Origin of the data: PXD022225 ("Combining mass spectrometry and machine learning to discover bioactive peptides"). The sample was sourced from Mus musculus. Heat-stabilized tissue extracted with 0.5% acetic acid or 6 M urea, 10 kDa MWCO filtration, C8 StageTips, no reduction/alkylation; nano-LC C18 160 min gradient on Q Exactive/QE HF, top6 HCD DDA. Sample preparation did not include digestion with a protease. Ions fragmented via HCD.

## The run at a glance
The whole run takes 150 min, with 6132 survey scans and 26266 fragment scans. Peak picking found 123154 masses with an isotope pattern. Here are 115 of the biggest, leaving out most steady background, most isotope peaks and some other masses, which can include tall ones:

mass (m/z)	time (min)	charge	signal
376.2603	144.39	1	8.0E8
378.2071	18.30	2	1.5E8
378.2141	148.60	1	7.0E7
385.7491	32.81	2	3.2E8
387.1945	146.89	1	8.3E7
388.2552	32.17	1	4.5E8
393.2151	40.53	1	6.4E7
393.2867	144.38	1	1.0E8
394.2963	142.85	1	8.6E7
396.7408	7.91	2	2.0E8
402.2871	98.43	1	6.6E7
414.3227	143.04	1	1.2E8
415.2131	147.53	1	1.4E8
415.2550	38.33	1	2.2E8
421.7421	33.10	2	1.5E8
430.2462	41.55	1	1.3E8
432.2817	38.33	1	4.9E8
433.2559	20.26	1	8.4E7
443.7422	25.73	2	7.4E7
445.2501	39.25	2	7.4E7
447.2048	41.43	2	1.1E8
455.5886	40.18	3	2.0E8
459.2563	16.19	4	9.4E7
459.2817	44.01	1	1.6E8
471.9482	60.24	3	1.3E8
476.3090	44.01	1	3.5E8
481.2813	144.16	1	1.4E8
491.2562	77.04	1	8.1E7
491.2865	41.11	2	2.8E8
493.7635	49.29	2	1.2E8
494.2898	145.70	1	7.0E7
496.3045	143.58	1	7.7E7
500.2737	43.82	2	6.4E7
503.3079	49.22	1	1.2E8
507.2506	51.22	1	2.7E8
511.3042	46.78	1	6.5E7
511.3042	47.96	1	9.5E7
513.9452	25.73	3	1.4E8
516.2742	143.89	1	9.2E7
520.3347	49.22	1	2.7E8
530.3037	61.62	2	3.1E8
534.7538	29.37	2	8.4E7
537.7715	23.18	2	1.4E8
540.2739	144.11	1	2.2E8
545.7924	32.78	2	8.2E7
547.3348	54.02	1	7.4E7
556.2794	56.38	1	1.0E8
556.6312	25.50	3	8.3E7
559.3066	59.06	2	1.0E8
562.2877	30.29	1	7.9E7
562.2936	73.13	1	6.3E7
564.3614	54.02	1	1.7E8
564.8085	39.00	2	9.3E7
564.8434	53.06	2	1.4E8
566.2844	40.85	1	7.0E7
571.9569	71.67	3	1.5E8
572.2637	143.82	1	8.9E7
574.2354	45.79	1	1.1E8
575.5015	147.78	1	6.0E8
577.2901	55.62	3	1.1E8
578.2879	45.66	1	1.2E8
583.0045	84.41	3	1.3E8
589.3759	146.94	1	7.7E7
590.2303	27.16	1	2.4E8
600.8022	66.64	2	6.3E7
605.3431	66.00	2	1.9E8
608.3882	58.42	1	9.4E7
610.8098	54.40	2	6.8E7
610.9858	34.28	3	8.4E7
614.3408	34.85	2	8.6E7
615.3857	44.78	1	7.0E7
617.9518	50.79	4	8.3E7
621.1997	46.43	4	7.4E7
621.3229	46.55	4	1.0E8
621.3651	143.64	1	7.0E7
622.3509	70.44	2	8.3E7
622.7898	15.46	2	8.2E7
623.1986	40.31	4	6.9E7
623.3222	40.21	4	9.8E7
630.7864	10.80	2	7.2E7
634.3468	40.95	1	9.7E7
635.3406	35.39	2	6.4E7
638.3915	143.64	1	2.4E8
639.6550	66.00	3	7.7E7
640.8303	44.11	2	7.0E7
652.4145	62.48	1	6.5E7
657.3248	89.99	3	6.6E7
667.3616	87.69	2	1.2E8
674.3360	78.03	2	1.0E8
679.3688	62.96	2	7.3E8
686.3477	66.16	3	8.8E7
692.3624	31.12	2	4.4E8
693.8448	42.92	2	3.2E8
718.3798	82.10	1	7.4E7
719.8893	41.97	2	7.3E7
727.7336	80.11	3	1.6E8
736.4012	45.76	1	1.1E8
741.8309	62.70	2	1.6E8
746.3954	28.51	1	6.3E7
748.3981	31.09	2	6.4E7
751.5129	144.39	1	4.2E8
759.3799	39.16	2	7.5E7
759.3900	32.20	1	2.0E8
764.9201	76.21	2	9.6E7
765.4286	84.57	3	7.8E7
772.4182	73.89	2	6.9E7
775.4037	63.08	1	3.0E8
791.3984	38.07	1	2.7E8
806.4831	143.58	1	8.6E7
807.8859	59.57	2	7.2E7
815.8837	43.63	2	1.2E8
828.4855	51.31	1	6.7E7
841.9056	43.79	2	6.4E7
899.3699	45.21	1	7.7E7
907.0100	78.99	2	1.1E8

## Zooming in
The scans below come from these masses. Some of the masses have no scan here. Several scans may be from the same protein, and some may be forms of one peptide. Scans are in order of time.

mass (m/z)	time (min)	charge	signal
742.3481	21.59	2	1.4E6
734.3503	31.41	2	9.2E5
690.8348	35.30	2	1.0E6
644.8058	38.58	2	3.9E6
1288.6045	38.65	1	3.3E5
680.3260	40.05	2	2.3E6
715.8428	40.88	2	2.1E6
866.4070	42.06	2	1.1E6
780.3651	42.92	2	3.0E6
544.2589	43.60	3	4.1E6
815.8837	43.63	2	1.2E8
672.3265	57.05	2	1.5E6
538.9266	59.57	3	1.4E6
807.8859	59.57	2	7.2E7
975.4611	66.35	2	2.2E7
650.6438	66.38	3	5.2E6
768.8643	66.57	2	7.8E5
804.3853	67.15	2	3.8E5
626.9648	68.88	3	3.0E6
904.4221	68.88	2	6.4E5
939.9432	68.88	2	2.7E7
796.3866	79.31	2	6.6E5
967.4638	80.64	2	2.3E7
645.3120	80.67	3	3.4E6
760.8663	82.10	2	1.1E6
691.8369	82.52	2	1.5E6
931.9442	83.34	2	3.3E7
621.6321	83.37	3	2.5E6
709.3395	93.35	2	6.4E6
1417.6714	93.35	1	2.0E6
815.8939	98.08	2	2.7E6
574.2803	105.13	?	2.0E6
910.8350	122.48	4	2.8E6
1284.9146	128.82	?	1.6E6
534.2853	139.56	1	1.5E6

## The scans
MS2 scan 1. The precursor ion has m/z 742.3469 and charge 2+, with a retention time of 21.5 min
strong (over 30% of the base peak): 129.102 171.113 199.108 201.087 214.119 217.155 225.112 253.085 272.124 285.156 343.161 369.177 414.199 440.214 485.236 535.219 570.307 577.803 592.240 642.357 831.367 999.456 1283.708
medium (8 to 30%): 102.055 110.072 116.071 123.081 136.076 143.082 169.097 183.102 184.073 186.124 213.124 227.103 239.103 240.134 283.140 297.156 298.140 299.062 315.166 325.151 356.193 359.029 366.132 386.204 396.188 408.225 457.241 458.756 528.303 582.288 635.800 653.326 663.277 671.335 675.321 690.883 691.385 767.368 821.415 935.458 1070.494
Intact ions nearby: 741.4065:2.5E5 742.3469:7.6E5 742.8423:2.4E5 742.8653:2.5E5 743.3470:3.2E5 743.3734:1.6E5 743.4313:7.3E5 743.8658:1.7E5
Sequence: AEAAAAPAPAAGPGQM(ox)S 0.99
Ion assignments:
mz,ion
831.367,y(9)
999.456,y(11)
414.199,b(5)
272.124,b(3)
592.240,y(6)
535.219,y(5)
343.161,b(4)
485.236,b(6)
214.119,int(AAA)
201.087,b(2)
253.085,y(2)
285.156,int(AAAA)
325.151,b(4)-H2O
663.277,y(7)
240.134,int(AAP)
386.204,a(5)
1070.494,y(12)
396.188,b(5)-H2O
935.458,y(11)-CH4SO
767.368,y(9)-CH4SO
457.241,a(6)
582.288,b(7)
315.166,a(4)
653.326,b(8)
821.415,b(10)
297.156,int(PAAG)
408.225,int(PAPAA)
283.140,int(PGQ)
102.055,imm. E

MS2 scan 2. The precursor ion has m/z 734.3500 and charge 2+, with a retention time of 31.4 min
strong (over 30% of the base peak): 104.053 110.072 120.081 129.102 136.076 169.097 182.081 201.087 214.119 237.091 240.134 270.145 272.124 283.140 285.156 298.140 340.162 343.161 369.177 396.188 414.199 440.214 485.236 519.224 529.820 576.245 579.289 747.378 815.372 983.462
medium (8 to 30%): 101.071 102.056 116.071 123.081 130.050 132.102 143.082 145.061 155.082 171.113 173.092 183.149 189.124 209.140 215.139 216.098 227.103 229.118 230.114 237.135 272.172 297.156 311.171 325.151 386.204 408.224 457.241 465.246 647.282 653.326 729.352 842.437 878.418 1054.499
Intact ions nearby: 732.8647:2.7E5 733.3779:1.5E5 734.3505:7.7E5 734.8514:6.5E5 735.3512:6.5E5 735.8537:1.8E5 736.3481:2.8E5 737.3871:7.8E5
Against scan 1, the neutral mass is about 15.99 Da lighter. The peaks in common include that scan's b(2), b(3), b(4), b(5), b(6) and b(8). Moved by the same mass: that scan's y(2) to 237.091, y(5) to 519.224, y(6) to 576.245, y(7) to 647.282, y(9) to 815.372.
Sequence: AEAAAAPAPAAGPGQMS 0.99
Ion assignments:
mz,ion
815.372,y(9)
272.124,b(3)
414.199,b(5)
983.462,y(11)
485.236,b(6)
343.161,b(4)
201.087,b(2)
576.245,y(6)
283.140,int(PGQ)
519.224,y(5)
237.091,y(2)
285.156,int(AAAA)
240.134,int(AAP)
214.119,int(AAA)
104.053,imm. M
396.188,b(5)-H2O
340.162,int(GPGQ)
169.097,int(AP)
173.092,a(2)
102.056,imm. E
325.151,b(4)-H2O
457.241,a(6)
408.224,int(PAPAA)
647.282,y(7)
1054.499,y(12)
101.071,imm. Q
386.204,a(5)
465.246,int(PAPAAG)
143.082,int(AA)
311.171,int(AAAP)
155.082,int(GP)
653.326,b(8)
297.156,int(PAAG)

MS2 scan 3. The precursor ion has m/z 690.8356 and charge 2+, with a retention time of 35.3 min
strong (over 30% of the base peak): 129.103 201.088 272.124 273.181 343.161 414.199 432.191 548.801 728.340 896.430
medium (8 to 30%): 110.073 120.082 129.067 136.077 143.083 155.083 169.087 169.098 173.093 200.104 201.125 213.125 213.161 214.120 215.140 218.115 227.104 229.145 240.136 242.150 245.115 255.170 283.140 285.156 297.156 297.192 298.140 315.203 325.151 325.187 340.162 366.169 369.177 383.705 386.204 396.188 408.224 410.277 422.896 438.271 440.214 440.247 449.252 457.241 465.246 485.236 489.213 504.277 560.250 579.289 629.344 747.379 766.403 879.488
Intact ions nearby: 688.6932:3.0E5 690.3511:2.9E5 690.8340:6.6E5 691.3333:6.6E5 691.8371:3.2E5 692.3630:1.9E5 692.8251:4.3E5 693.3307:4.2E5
Against scan 2, the neutral mass is about 87.03 Da lighter. The peaks in common include scan 2's b(2), b(3), b(4), b(5) and b(6). Moved by the same mass: scan 2's y(5) to 432.191 (y(4) here), y(6) to 489.213 (y(5) here), y(7) to 560.250 (y(6) here), y(9) to 728.340 (y(8) here), y(11) to 896.430 (y(10) here).
Sequence: AEAAAAPAPAAGPGQM 0.99
Ion assignments:
mz,ion
728.340,y(8)
272.124,b(3)
414.199,b(5)
201.088,b(2)
896.430,y(10)
343.161,b(4)
432.191,y(4)
489.213,y(5)
485.236,b(6)
283.140,int(PGQ)
240.136,int(AAP)
285.156,int(AAAA)
214.120,int(AAA)
340.162,int(GPGQ)
325.151,b(4)-H2O
200.104,int(AAG)
560.250,y(6)
408.224,int(PAPAA)
396.188,b(5)-H2O
465.246,int(PAPAAG)
386.204,a(5)
457.241,a(6)
173.093,a(2)
297.156,int(PAAG)

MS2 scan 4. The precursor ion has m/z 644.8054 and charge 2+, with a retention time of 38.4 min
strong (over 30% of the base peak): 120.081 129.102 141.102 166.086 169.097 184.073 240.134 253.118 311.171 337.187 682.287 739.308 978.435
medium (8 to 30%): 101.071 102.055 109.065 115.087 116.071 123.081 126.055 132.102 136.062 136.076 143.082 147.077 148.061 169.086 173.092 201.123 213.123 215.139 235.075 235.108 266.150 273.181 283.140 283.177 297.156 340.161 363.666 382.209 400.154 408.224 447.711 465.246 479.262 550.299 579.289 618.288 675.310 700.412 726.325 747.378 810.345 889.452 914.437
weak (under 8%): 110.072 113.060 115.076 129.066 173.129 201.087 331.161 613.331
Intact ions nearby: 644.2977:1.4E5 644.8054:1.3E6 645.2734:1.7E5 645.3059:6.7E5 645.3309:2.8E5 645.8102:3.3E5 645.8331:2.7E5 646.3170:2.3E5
Sequence: AAPAPAAGPGQM(ox)SF 0.99
Ion assignments:
mz,ion
240.134,b(3)
169.097,int(AP)
311.171,b(4)
120.081,imm. F
739.308,y(7)
978.435,y(10)
166.086,y(1)
141.102,int(AP-CO)
253.118,y(2)
682.287,y(6)
337.187,int(APAP)
408.224,b(5)
283.177,a(4)
479.262,b(6)
115.087,a(2)
550.299,b(7)
914.437,y(10)-CH4SO
283.140,int(PGQ)
400.154,y(3)
340.161,int(GPGQ)
810.345,y(8)
465.246,int(PAPAAG)
675.310,y(7)-CH4SO
143.082,b(2)
235.075,int(M(ox)S)
101.071,imm. Q
266.150,int(PAP)
889.452,b(11)
235.108,y(2)-H2O
297.156,int(PAAG)
618.288,y(6)-CH4SO
129.066,int(AG)

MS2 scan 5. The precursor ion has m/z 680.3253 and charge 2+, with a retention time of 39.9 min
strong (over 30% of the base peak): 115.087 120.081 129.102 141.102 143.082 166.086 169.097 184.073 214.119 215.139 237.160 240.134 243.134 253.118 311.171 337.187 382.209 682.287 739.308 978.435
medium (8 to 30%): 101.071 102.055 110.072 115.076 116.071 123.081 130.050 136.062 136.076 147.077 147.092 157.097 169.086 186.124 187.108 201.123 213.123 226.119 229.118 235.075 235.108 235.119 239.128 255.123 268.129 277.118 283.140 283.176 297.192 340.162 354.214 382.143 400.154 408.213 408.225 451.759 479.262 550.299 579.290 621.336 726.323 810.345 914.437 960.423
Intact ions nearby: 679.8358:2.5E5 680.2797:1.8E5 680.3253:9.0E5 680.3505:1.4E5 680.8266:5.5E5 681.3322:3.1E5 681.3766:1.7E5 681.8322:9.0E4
Relative to scan 4, the neutral mass is about 71.04 Da heavier. The peaks in common include that scan's b(2), y(1), y(2), y(3), y(6), y(7), y(8) and y(10). Shifted by that mass: that scan's b(3) to 311.171 (b(4) here), b(4) to 382.209 (b(5) here), b(5) to 479.262 (b(6) here), b(6) to 550.299 (b(7) here), b(7) to 621.336 (b(8) here).
Sequence: AAAPAPAAGPGQM(ox)SF 0.99
Ion assignments:
mz,ion
240.134,int(AAP)
311.171,b(4)
143.082,b(2)
382.209,b(5)
739.308,y(7)
120.081,imm. F
978.435,y(10)
115.087,a(2)
166.086,y(1)
214.119,b(3)
682.287,y(6)
337.187,int(APAP)
253.118,y(2)
354.214,a(5)
408.225,int(PAPAA)
914.437,y(10)-CH4SO
810.345,y(8)
186.124,a(3)
550.299,b(7)
400.154,y(3)
283.176,a(4)
621.336,b(8)
340.162,int(GPGQ)
283.140,int(PGQ)
101.071,imm. Q
479.262,b(6)
235.108,y(2)-H2O
226.119,int(AGP)
960.423,y(10)-H2O
382.143,y(3)-H2O

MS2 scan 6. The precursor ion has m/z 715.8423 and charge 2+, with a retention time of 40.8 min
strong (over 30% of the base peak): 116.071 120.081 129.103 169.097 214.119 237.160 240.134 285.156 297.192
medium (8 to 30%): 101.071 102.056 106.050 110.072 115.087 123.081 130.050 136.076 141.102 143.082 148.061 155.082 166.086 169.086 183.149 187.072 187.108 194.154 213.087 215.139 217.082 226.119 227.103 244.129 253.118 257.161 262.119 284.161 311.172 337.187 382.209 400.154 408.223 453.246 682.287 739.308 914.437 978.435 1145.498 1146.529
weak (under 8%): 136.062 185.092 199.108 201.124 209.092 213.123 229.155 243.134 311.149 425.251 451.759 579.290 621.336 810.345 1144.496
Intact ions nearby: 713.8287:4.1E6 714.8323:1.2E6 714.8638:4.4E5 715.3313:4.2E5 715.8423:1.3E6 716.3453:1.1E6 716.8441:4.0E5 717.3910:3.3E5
Relative to scan 5, this peptide measures about 71.03 Da heavier. Shared peaks include that scan's b(3), y(1), y(2), y(3), y(6), y(7), y(8) and y(10). Shifted by that mass: scan 5's b(4) to 382.209 (b(5) here), b(5) to 453.246 (b(6) here), b(7) to 621.336 (b(8) here).
Sequence: AAAAPAPAAGPGQM(ox)SF 0.99
Ion assignments:
mz,ion
214.119,b(3)
120.081,imm. F
240.134,int(AAP)
285.156,b(4)
143.082,b(2)
978.435,y(10)
739.308,y(7)
382.209,b(5)
453.246,b(6)
311.172,int(AAAP)
257.161,a(4)
682.287,y(6)
226.119,int(AGP)
253.118,y(2)
115.087,a(2)
166.086,y(1)
1146.529,y(12)
337.187,int(APAP)
914.437,y(10)-CH4SO
101.071,imm. Q
400.154,y(3)
408.223,int(PAPAA)
810.345,y(8)
621.336,b(8)
425.251,a(6)

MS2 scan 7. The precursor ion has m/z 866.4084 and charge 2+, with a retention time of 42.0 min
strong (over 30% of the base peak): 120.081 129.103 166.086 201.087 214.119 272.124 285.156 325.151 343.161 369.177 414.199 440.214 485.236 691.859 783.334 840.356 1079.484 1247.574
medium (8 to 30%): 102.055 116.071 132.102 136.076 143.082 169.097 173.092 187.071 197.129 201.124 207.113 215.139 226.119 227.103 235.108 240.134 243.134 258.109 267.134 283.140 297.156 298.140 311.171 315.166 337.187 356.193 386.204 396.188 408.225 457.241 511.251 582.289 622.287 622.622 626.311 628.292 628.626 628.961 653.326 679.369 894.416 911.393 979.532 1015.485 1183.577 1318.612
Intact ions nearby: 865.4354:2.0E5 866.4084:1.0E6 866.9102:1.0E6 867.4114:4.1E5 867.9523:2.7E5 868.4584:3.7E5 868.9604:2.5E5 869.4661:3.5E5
Relative to scan 1, the neutral mass is about 248.12 Da heavier. Shared peaks include scan 1's b(2), b(3), b(4), b(5), b(6), b(7) and b(8). Shifted by that mass: that scan's y(5) to 783.334 (y(7) here), y(6) to 840.356 (y(8) here), y(7) to 911.393 (y(9) here), y(9) to 1079.484 (y(11) here), y(11) to 1247.574 (y(13) here).
Sequence: AEAAAAPAPAAGPGQM(ox)SFT 0.99
Ion assignments:
mz,ion
414.199,b(5)
272.124,b(3)
485.236,b(6)
1079.484,y(11)
343.161,b(4)
1247.574,y(13)
120.081,imm. F
840.356,y(8)
201.087,b(2)
214.119,int(AAA)
285.156,int(AAAA)
783.334,y(7)
325.151,b(4)-H2O
240.134,int(AAP)
396.188,b(5)-H2O
386.204,a(5)
582.289,b(7)
653.326,b(8)
169.097,int(AP)
143.082,int(AA)
457.241,a(6)
102.055,y(1)-H2O
911.393,y(9)
1015.485,y(11)-CH4SO
622.287,y(6)-CH4SO
207.113,int(SF-CO)
1318.612,y(14)
1183.577,y(13)-CH4SO
408.225,int(PAPAA)
311.171,int(AAAP)
226.119,int(AGP)
315.166,a(4)
337.187,int(APAP)
173.092,a(2)
267.134,y(2)
235.108,int(SF)
283.140,int(PGQ)
297.156,int(PAAG)

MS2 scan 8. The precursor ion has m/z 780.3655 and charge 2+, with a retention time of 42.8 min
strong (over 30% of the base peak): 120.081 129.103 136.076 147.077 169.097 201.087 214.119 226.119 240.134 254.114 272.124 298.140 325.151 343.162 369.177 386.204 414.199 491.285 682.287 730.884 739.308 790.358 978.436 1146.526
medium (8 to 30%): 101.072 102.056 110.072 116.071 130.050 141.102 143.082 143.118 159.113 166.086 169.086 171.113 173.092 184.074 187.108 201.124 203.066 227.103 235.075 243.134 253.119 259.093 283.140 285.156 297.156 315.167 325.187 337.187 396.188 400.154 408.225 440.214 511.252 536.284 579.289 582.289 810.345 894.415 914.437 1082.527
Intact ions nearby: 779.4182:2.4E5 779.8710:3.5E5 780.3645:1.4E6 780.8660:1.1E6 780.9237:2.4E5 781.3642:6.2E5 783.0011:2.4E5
Compared with scan 6, the neutral mass is about 129.05 Da heavier. The peaks in common include that scan's y(1), y(2), y(3), y(6), y(7), y(8), y(10) and y(12). Moved by the same mass: scan 6's b(2) to 272.124 (b(3) here), b(3) to 343.162 (b(4) here), b(4) to 414.199 (b(5) here), b(5) to 511.252 (b(6) here), b(6) to 582.289 (b(7) here).
Sequence: EAAAAPAPAAGPGQM(ox)SF 0.99
Ion assignments:
mz,ion
343.162,b(4)
978.436,y(10)
272.124,b(3)
414.199,b(5)
739.308,y(7)
1146.526,y(12)
682.287,y(6)
325.151,b(4)-H2O
201.087,b(2)
120.081,imm. F
214.119,int(AAA)
169.097,int(AP)
254.114,b(3)-H2O
386.204,a(5)
240.134,int(AAP)
226.119,int(AGP)
253.119,y(2)
297.156,int(PAAG)
102.056,a(1)
914.437,y(10)-CH4SO
143.082,int(AA)
810.345,y(8)
582.289,b(7)
511.252,b(6)
337.187,int(APAP)
396.188,b(5)-H2O
101.072,imm. Q
166.086,y(1)
285.156,int(AAAA)
400.154,y(3)
408.225,int(PAPAA)
315.167,a(4)
173.092,a(2)
1082.527,y(12)-CH4SO
283.140,int(PGQ)
235.075,int(M(ox)S)
141.102,int(AP-CO)

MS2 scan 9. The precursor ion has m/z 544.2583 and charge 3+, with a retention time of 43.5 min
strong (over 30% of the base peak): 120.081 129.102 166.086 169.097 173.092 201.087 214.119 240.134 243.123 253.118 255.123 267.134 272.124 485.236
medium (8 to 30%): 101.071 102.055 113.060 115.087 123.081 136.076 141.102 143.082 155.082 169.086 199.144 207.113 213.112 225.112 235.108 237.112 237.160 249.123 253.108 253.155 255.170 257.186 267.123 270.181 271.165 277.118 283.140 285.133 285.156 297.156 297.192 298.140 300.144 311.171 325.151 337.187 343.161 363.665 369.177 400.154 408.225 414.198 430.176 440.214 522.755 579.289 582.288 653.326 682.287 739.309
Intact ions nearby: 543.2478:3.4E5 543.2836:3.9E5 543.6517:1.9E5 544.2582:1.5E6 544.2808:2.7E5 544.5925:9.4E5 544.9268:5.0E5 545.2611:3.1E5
Relative to scan 8, the neutral mass is about 71.04 Da heavier. Recurring here: that scan's y(1), y(2), y(3), y(6) and y(7). Moved by the same mass: scan 8's b(2) to 272.124 (b(3) here), b(3) to 343.161 (b(4) here), b(4) to 414.198 (b(5) here), b(5) to 485.236 (b(6) here), b(6) to 582.288 (b(7) here).
Sequence: AEAAAAPAPAAGPGQM(ox)SF 0.99
Ion assignments:
mz,ion
120.081,imm. F
201.087,b(2)
173.092,a(2)
166.086,y(1)
272.124,b(3)
485.236,b(6)
240.134,int(AAP)
253.118,y(2)
214.119,int(AAA)
653.326,b(8)
102.055,imm. E
414.198,b(5)
682.287,y(6)
283.140,int(PGQ)
739.309,y(7)
343.161,b(4)
311.171,int(AAAP)
285.156,int(AAAA)
235.108,y(2)-H2O
408.225,int(PAPAA)
582.288,b(7)
101.071,imm. Q
297.156,int(PAAG)
337.187,int(APAP)
400.154,y(3)
325.151,b(4)-H2O
430.176,int(PGQM(ox))

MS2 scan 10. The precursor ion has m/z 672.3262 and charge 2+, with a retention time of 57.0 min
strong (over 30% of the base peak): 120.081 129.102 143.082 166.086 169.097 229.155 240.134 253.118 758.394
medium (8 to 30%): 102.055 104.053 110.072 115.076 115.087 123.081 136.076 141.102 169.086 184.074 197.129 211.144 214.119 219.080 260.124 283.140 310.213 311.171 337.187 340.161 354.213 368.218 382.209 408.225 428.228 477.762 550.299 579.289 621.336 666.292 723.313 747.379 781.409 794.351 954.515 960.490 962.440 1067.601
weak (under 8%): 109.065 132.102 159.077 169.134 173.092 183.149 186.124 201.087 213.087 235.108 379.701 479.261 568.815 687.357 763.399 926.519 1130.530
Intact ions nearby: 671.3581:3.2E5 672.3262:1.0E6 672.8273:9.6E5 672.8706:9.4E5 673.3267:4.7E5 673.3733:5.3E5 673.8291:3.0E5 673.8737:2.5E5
Relative to scan 5, this peptide measures about 16.00 Da lighter. Shared peaks include scan 5's b(3), b(4), b(5), b(6), b(7), b(8), y(1) and y(2). Moved by the same mass: that scan's y(6) to 666.292, y(7) to 723.313, y(8) to 794.351, y(10) to 962.440.
Sequence: AAAPAPAAGPGQMSF 0.99
Ion assignments:
mz,ion
120.081,imm. F
253.118,y(2)
143.082,b(2)
240.134,int(AAP)
166.086,y(1)
311.171,b(4)
962.440,y(10)
214.119,b(3)
382.209,b(5)
115.087,a(2)
104.053,imm. M
723.313,y(7)
283.140,int(PGQ)
666.292,y(6)
408.225,int(PAPAA)
354.213,a(5)
337.187,int(APAP)
960.490,b(12)
621.336,b(8)
340.161,int(GPGQ)
550.299,b(7)
794.351,y(8)
186.124,a(3)
235.108,y(2)-H2O
1130.530,y(12)
479.261,b(6)

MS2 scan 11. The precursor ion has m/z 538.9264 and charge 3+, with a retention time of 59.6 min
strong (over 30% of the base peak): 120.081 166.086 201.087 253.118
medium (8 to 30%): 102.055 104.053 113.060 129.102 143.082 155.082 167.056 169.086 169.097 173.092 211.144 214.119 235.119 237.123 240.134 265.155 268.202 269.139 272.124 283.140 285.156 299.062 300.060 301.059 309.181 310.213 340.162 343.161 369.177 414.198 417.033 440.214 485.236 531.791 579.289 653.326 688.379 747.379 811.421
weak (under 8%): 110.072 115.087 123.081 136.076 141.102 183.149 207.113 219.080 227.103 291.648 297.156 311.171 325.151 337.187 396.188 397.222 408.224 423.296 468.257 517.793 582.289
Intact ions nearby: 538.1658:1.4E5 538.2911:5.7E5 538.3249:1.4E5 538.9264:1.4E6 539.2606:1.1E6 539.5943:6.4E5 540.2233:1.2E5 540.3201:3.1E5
Relative to scan 9, this peptide measures about 16.00 Da lighter. Shared peaks include scan 9's b(3), b(4), b(5), b(6), b(7), b(8), y(1) and y(2).
Sequence: AEAAAAPAPAAGPGQMSF 0.99
Ion assignments:
mz,ion
120.081,imm. F
166.086,y(1)
253.118,y(2)
201.087,b(2)
173.092,a(2)
104.053,imm. M
272.124,b(3)
485.236,b(6)
414.198,b(5)
283.140,int(PGQ)
169.097,int(AP)
240.134,int(AAP)
214.119,int(AAA)
343.161,b(4)
285.156,int(AAAA)
653.326,b(8)
143.082,int(AA)
155.082,int(GP)
340.162,int(GPGQ)
102.055,imm. E
396.188,b(5)-H2O
408.224,int(PAPAA)
141.102,int(AP-CO)
325.151,b(4)-H2O
311.171,int(AAAP)
219.080,int(MS)
337.187,int(APAP)
115.087,int(AA-CO)
297.156,int(PAAG)
582.289,b(7)

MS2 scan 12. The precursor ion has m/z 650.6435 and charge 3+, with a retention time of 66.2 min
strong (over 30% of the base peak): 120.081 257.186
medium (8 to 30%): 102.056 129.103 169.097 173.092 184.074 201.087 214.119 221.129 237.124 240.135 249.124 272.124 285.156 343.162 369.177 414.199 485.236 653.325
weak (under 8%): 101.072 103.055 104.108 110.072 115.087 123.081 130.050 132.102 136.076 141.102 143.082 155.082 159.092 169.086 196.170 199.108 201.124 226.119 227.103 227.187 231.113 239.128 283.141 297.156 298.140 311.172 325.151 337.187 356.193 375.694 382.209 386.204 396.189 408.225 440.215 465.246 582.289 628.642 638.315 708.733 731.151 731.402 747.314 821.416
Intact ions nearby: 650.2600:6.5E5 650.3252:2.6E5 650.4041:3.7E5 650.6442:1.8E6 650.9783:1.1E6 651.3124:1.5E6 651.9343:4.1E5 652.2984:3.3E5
Relative to scan 7, this peptide measures about 218.11 Da heavier. Shared peaks include that scan's b(2), b(3), b(4), b(5), b(6), b(7) and b(8).
Sequence: AEAAAAPAPAAGPGQM(ox)SFTFA 0.85
Ion assignments:
mz,ion
120.081,imm. F
237.124,y(2)
201.087,b(2)
272.124,b(3)
173.092,a(2)
221.129,int(FT-CO)
414.199,b(5)
169.097,int(AP)
485.236,b(6)
240.135,int(AAP)
249.124,int(FT)
343.162,b(4)
214.119,int(AAA)
102.056,imm. E
653.325,b(8)
285.156,int(AAAA)
141.102,int(AP-CO)
337.187,int(APAP)
408.225,int(PAPAA)
143.082,int(AA)
101.072,imm. Q
396.189,b(5)-H2O
311.172,int(AAAP)
155.082,int(GP)
297.156,int(PAAG)
115.087,int(AA-CO)
325.151,b(4)-H2O
386.204,a(5)
283.141,int(PGQ)
231.113,int(FT-H2O)
465.246,int(PAPAAG)
582.289,b(7)
226.119,int(AGP)
821.416,b(10)

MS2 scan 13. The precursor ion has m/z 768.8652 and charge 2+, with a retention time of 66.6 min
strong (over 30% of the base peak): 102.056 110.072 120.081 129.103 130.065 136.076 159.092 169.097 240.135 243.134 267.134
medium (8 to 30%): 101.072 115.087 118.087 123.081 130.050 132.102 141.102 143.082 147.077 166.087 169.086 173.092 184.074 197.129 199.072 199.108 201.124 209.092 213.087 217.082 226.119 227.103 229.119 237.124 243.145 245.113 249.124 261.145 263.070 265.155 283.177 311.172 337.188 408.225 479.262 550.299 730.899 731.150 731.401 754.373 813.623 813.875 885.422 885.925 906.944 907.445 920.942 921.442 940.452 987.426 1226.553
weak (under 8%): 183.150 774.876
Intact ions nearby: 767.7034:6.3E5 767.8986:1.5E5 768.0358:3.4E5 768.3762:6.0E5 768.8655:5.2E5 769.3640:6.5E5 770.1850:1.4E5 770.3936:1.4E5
Against scan 4, this peptide measures about 248.12 Da heavier. Recurring here: that scan's b(2), b(3), b(4), b(5), b(6), b(7) and y(1). Shifted by that mass: scan 4's y(7) to 987.426 (y(9) here), y(10) to 1226.553 (y(12) here).
Sequence: AAPAPAAGPGQM(ox)SFTF 0.99
Ion assignments:
mz,ion
120.081,imm. F
240.135,b(3)
267.134,y(2)
311.172,b(4)
166.087,y(1)
226.119,int(AGP)
101.072,imm. Q
249.124,y(2)-H2O
408.225,b(5)
337.188,int(APAP)
115.087,a(2)
283.177,a(4)
550.299,b(7)
1226.553,y(12)
987.426,y(9)
143.082,b(2)
479.262,b(6)

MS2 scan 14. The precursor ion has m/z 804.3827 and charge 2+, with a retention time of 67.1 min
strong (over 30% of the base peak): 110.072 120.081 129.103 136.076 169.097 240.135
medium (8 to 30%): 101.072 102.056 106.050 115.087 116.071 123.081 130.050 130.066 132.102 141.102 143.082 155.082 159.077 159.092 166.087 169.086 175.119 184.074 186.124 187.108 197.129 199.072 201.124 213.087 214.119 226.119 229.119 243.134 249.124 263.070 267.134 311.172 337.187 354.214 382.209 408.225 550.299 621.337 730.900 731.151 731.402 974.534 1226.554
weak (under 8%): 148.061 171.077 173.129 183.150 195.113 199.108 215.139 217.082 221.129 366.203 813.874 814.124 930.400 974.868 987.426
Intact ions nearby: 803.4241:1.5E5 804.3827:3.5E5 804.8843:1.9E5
Against scan 13, the neutral mass is about 71.04 Da heavier. Recurring here: that scan's b(2), y(1), y(2), y(9) and y(12). Moved by the same mass: scan 13's b(3) to 311.172 (b(4) here), b(4) to 382.209 (b(5) here), b(6) to 550.299 (b(7) here), b(7) to 621.337 (b(8) here).
Sequence: AAAPAPAAGPGQM(ox)SFTF 0.98
Ion assignments:
mz,ion
120.081,imm. F
240.135,int(AAP)
311.172,b(4)
267.134,y(2)
382.209,b(5)
115.087,a(2)
166.087,y(1)
226.119,int(AGP)
143.082,b(2)
101.072,imm. Q
214.119,b(3)
249.124,y(2)-H2O
354.214,a(5)
550.299,b(7)
337.187,int(APAP)
186.124,a(3)
1226.554,y(12)
408.225,int(PAPAA)
621.337,b(8)
987.426,y(9)
930.400,y(8)

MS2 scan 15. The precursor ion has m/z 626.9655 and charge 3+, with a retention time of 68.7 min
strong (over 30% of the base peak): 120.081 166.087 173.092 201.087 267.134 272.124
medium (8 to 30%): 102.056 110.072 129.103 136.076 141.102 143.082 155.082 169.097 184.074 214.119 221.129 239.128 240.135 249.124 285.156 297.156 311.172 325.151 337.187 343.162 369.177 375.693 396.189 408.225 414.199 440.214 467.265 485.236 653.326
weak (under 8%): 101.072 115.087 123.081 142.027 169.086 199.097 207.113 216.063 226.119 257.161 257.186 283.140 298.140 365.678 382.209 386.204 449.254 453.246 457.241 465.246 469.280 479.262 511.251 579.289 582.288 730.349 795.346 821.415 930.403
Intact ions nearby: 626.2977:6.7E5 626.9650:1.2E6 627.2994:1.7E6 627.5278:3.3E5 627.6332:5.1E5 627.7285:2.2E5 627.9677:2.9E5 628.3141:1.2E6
Relative to scan 12, this peptide measures about 71.03 Da lighter. The peaks in common include scan 12's b(2), b(3), b(4), b(5), b(6), b(7), b(8) and b(10). Shifted by that mass: that scan's y(2) to 166.087 (y(1) here).
Sequence: AEAAAAPAPAAGPGQM(ox)SFTF 0.98
Ion assignments:
mz,ion
120.081,imm. F
166.087,y(1)
201.087,b(2)
267.134,y(2)
272.124,b(3)
173.092,a(2)
169.097,int(AP)
485.236,b(6)
240.135,int(AAP)
414.199,b(5)
343.162,b(4)
653.326,b(8)
214.119,int(AAA)
285.156,int(AAAA)
249.124,y(2)-H2O
102.056,imm. E
141.102,int(AP-CO)
143.082,int(AA)
408.225,int(PAPAA)
311.172,int(AAAP)
337.187,int(APAP)
155.082,int(GP)
396.189,b(5)-H2O
297.156,int(PAAG)
325.151,b(4)-H2O
283.140,int(PGQ)
582.288,b(7)
115.087,int(AA-CO)
386.204,a(5)
930.403,y(8)
821.415,b(10)
465.246,int(PAPAAG)
457.241,a(6)
101.072,imm. Q
226.119,int(AGP)

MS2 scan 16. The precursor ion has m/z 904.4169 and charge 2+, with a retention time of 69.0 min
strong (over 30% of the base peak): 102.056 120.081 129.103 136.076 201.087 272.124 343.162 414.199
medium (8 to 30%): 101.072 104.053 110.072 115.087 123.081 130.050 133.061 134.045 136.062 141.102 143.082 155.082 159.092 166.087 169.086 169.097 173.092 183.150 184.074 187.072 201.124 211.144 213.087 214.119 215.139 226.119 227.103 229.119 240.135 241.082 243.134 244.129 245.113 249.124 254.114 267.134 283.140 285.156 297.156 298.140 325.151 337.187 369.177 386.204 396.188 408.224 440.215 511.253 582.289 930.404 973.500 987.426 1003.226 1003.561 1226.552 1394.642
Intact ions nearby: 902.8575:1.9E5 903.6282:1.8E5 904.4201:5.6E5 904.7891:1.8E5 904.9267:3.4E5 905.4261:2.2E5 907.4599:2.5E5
Compared with scan 15, this peptide measures about 71.06 Da lighter. Shared peaks include scan 15's y(1), y(2) and y(8).
Sequence: EAAAAPAPAAGPGQM(ox)SFTF 0.90
Ion assignments:
mz,ion
120.081,imm. F
343.162,b(4)
272.124,b(3)
102.056,a(1)
201.087,b(2)
414.199,b(5)
325.151,b(4)-H2O
267.134,y(2)
226.119,int(AGP)
240.135,int(AAP)
169.097,int(AP)
1226.552,y(12)
254.114,b(3)-H2O
101.072,imm. Q
582.289,b(7)
987.426,y(9)
143.082,int(AA)
214.119,int(AAA)
1394.642,b(16)
337.187,int(APAP)
386.204,a(5)
511.253,b(6)
166.087,y(1)
173.092,a(2)
285.156,int(AAAA)
249.124,y(2)-H2O
297.156,int(PAAG)
141.102,int(AP-CO)
115.087,int(AA-CO)
155.082,int(GP)
396.188,b(5)-H2O
244.129,a(3)
104.053,imm. M
408.224,int(PAPAA)
930.404,y(8)
283.140,int(PGQ)

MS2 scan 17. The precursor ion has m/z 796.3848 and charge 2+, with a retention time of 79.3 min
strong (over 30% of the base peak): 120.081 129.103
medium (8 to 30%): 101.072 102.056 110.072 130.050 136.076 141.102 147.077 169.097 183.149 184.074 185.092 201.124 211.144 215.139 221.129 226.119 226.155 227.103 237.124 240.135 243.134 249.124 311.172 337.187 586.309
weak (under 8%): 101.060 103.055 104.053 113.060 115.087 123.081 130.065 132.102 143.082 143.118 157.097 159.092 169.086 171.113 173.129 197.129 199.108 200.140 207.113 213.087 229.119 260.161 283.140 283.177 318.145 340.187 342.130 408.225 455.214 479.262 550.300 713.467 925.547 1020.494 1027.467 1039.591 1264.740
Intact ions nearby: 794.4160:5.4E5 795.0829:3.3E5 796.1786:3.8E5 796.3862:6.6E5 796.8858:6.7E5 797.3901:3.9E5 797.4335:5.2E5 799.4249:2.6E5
Compared with scan 13, this peptide measures about 55.04 Da heavier. Recurring here: scan 13's b(2), b(3), b(4), b(5), b(6) and b(7).
Sequence: AAPAPAAGPGQMSFTFA 0.99
Ion assignments:
mz,ion
120.081,imm. F
240.135,b(3)
237.124,y(2)
311.172,b(4)
101.072,imm. Q
226.119,int(AGP)
337.187,int(APAP)
115.087,a(2)
408.225,b(5)
104.053,imm. M
550.300,b(7)
283.177,a(4)
479.262,b(6)
283.140,int(PGQ)
1020.494,b(12)
143.082,b(2)

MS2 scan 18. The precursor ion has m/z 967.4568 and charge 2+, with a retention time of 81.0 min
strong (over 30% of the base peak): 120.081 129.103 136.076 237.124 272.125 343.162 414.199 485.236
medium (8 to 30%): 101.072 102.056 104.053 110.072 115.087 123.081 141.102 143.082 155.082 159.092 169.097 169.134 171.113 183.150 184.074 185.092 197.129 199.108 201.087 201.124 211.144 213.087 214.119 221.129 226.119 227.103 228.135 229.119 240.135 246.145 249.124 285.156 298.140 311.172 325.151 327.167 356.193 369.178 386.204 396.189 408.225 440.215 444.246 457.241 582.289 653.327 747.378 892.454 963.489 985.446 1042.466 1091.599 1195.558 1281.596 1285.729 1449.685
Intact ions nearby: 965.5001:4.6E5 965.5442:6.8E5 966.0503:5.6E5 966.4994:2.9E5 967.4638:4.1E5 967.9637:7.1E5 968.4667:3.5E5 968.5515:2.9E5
Compared with scan 12, this peptide measures about 16.01 Da lighter. Shared peaks include scan 12's b(2), b(3), b(4), b(5), b(6), b(7), b(8) and y(2).
Sequence: AEAAAAPAPAAGPGQMSFTFA 0.90
Ion assignments:
mz,ion
120.081,imm. F
485.236,b(6)
414.199,b(5)
272.125,b(3)
237.124,y(2)
343.162,b(4)
101.072,imm. Q
1281.596,y(13)
240.135,int(AAP)
201.087,b(2)
285.156,int(AAAA)
102.056,imm. E
1449.685,b(17)
653.327,b(8)
214.119,int(AAA)
582.289,b(7)
396.189,b(5)-H2O
226.119,int(AGP)
325.151,b(4)-H2O
311.172,int(AAAP)
457.241,a(6)
386.204,a(5)
408.225,int(PAPAA)
1042.466,y(10)
892.454,b(11)
985.446,y(9)
104.053,imm. M

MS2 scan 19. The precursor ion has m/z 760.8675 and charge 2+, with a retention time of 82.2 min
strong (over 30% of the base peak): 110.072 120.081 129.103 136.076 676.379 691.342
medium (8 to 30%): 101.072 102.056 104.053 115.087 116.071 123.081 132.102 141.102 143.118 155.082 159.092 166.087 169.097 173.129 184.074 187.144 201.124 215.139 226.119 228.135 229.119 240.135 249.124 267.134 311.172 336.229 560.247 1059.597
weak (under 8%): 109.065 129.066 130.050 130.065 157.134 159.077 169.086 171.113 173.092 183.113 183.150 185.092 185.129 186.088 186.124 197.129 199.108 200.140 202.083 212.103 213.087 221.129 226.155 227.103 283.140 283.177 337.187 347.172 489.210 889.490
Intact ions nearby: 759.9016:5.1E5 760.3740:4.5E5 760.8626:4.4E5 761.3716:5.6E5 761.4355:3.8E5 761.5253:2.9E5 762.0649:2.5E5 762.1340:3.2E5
Against scan 13, the neutral mass is about 16.00 Da lighter. Shared peaks include that scan's b(3), b(4), y(1) and y(2).
Sequence: AAPAPAAGPGQMSFTF 0.90
Ion assignments:
mz,ion
120.081,imm. F
240.135,b(3)
101.072,imm. Q
267.134,y(2)
166.087,y(1)
249.124,y(2)-H2O
311.172,b(4)
104.053,imm. M
115.087,a(2)
226.119,int(AGP)
283.177,a(4)
337.187,int(APAP)
212.103,int(GPG)
283.140,int(PGQ)

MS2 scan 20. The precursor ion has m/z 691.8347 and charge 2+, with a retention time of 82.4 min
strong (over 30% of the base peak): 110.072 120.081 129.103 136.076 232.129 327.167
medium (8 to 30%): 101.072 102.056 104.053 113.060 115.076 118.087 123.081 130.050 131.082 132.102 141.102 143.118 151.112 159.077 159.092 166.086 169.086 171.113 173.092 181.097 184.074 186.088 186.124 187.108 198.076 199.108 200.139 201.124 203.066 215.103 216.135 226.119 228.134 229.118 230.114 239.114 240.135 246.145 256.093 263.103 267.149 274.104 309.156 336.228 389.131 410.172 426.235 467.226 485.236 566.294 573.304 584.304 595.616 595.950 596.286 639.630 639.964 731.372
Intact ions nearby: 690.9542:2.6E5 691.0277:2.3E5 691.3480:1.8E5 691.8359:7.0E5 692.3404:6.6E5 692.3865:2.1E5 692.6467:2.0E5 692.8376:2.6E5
Sequence: ASPTQVFFDSANV 0.99
Ion assignments:
mz,ion
120.081,imm. F
327.167,int(PTQ)
232.129,y(2)
584.304,b(6)
215.103,y(2)-NH3
426.235,int(PTQV)
309.156,int(PTQ-H2O)
159.077,b(2)
101.072,imm. Q
228.134,a(3)
566.294,b(6)-H2O
485.236,b(5)
118.087,y(1)
131.082,a(2)
731.372,b(7)
274.104,int(DSA)
573.304,int(PTQVF)
256.093,int(DSA-H2O)
467.226,b(5)-H2O
410.172,int(FFD)

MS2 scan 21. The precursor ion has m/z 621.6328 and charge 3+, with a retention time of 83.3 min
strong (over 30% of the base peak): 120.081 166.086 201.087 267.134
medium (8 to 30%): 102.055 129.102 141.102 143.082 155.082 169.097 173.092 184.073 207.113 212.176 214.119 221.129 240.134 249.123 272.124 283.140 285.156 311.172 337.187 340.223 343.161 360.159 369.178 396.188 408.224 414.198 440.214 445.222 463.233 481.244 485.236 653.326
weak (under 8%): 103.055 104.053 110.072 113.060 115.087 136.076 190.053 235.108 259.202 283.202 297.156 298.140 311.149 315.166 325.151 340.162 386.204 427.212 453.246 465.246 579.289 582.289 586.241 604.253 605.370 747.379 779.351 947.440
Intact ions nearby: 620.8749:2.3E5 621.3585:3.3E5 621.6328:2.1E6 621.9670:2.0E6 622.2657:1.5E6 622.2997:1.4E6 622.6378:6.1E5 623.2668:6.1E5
Compared with scan 15, this peptide measures about 16.00 Da lighter. Shared peaks include that scan's b(3), b(4), b(5), b(6), b(7), b(8), y(1) and y(2).
Sequence: AEAAAAPAPAAGPGQMSFTF 0.90
Ion assignments:
mz,ion
120.081,imm. F
166.086,y(1)
267.134,y(2)
201.087,b(2)
272.124,b(3)
173.092,a(2)
485.236,b(6)
414.198,b(5)
343.161,b(4)
169.097,int(AP)
653.326,b(8)
283.140,int(PGQ)
240.134,int(AAP)
214.119,int(AAA)
249.123,y(2)-H2O
285.156,int(AAAA)
396.188,b(5)-H2O
102.055,imm. E
141.102,int(AP-CO)
207.113,int(SF-CO)
311.172,int(AAAP)
143.082,int(AA)
155.082,int(GP)
337.187,int(APAP)
408.224,int(PAPAA)
582.289,b(7)
104.053,imm. M
235.108,int(SF)
325.151,b(4)-H2O
297.156,int(PAAG)
386.204,a(5)
465.246,int(PAPAAG)
340.162,int(GPGQ)
115.087,int(AA-CO)
315.166,a(4)

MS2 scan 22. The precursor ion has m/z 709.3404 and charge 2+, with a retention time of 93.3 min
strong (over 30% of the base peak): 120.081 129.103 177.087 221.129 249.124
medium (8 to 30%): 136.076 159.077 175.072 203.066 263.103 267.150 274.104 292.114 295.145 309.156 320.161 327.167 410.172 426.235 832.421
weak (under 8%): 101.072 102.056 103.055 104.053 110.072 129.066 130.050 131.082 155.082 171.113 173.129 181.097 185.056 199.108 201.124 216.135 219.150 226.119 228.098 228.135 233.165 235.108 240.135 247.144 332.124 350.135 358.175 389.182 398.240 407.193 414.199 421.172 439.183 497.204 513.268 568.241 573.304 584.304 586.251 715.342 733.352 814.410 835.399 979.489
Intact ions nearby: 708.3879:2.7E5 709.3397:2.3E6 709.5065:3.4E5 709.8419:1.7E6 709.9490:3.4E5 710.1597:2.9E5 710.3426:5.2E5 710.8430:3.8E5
Sequence: TFASPTQVFFDSA 0.99
Ion assignments:
mz,ion
120.081,imm. F
221.129,a(2)
177.087,y(2)
249.124,b(2)
203.066,int(DS)
327.167,int(PTQ)
267.150,int(FF-CO)
263.103,int(FD)
159.077,y(2)-H2O
410.172,int(FFD)
426.235,int(PTQV)
320.161,b(3)
274.104,y(3)-H2O
175.072,int(DS-CO)
295.145,int(FF)
292.114,y(3)
832.421,b(8)
309.156,int(PTQ-H2O)
101.072,imm. Q
350.135,int(FDS)
247.144,int(VF)
814.410,b(8)-H2O
421.172,y(4)-H2O
733.352,b(7)
235.108,int(FD-CO)
407.193,b(4)
199.108,int(PT)
219.150,int(VF-CO)
715.342,b(7)-H2O
586.251,y(5)
573.304,int(PTQVF)
439.183,y(4)
389.182,b(4)-H2O
414.199,int(SPTQ)
171.113,int(PT-CO)
181.097,int(PT-H2O)
497.204,int(FFDS)
568.241,y(5)-H2O
228.135,int(QV)
979.489,b(9)
185.056,int(DS-H2O)
332.124,int(FDS-H2O)

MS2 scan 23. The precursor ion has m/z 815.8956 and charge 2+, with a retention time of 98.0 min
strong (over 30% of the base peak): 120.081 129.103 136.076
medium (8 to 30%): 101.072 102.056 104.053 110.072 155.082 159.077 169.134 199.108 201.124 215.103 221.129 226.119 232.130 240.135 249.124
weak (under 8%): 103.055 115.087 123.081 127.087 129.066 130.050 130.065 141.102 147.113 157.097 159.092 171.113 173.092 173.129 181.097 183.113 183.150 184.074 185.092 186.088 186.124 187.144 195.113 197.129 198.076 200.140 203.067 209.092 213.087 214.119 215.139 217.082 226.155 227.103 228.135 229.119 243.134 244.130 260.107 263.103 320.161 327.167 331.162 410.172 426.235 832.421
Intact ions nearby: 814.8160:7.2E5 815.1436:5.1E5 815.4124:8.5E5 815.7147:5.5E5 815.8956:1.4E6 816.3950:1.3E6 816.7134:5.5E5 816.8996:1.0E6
Relative to scan 22, this peptide measures about 213.11 Da heavier. Recurring here: that scan's b(2), b(3) and b(8).
Sequence: TFASPTQVFFDSANV 0.90
Ion assignments:
mz,ion
120.081,imm. F
221.129,a(2)
249.124,b(2)
232.130,y(2)
101.072,imm. Q
215.103,y(2)-NH3
327.167,int(PTQ)
320.161,b(3)
832.421,b(8)
426.235,int(PTQV)
410.172,int(FFD)
214.119,y(2)-H2O

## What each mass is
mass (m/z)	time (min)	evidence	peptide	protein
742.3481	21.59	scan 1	AEAAAAPAPAAGPGQM(ox)S	Atp5f1d
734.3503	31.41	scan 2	AEAAAAPAPAAGPGQMS	Atp5f1d
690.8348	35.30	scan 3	AEAAAAPAPAAGPGQM	Atp5f1d
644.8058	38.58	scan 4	AAPAPAAGPGQM(ox)SF	Atp5f1d
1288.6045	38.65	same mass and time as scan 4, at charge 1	AAPAPAAGPGQM(ox)SF	Atp5f1d
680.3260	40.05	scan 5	AAAPAPAAGPGQM(ox)SF	Atp5f1d
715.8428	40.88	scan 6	AAAAPAPAAGPGQM(ox)SF	Atp5f1d
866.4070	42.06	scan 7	AEAAAAPAPAAGPGQM(ox)SFT	Atp5f1d
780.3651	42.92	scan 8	EAAAAPAPAAGPGQM(ox)SF	Atp5f1d
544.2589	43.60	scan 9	AEAAAAPAPAAGPGQM(ox)SF	Atp5f1d
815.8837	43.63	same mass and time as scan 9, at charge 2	AEAAAAPAPAAGPGQM(ox)SF	Atp5f1d
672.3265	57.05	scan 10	AAAPAPAAGPGQMSF	Atp5f1d
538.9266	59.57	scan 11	AEAAAAPAPAAGPGQMSF	Atp5f1d
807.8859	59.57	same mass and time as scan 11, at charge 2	AEAAAAPAPAAGPGQMSF	Atp5f1d
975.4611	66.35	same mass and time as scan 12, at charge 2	AEAAAAPAPAAGPGQM(ox)SFTFA	Atp5f1d
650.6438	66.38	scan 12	AEAAAAPAPAAGPGQM(ox)SFTFA	Atp5f1d
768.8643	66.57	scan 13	AAPAPAAGPGQM(ox)SFTF	Atp5f1d
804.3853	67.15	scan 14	AAAPAPAAGPGQM(ox)SFTF	Atp5f1d
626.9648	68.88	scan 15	AEAAAAPAPAAGPGQM(ox)SFTF	Atp5f1d
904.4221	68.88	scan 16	EAAAAPAPAAGPGQM(ox)SFTF	Atp5f1d
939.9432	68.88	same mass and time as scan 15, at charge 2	AEAAAAPAPAAGPGQM(ox)SFTF	Atp5f1d
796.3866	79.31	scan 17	AAPAPAAGPGQMSFTFA	Atp5f1d
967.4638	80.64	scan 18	AEAAAAPAPAAGPGQMSFTFA	Atp5f1d
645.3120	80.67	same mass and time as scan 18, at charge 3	AEAAAAPAPAAGPGQMSFTFA	Atp5f1d
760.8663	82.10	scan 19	AAPAPAAGPGQMSFTF	Atp5f1d
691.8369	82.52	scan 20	ASPTQVFFDSANV	Atp5f1d
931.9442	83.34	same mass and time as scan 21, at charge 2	AEAAAAPAPAAGPGQMSFTF	Atp5f1d
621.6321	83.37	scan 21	AEAAAAPAPAAGPGQMSFTF	Atp5f1d
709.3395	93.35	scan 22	TFASPTQVFFDSA	Atp5f1d
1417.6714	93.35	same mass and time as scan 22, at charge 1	TFASPTQVFFDSA	Atp5f1d
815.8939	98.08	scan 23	TFASPTQVFFDSANV	Atp5f1d
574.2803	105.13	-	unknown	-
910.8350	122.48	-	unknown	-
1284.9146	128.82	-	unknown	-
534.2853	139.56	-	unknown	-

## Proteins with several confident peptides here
- Scans 1, 2, 3, 4, 5, 6, 7, 8, 9, 10, 11, 12, 13, 14, 15, 16, 17, 18, 19, 20, 21, 22 and 23: 17 peptides of ATP synthase F(1) complex subunit delta, mitochondrial (Atp5f1d, Q9D3D9). These scans cover residues 23-55 of its 168 residues.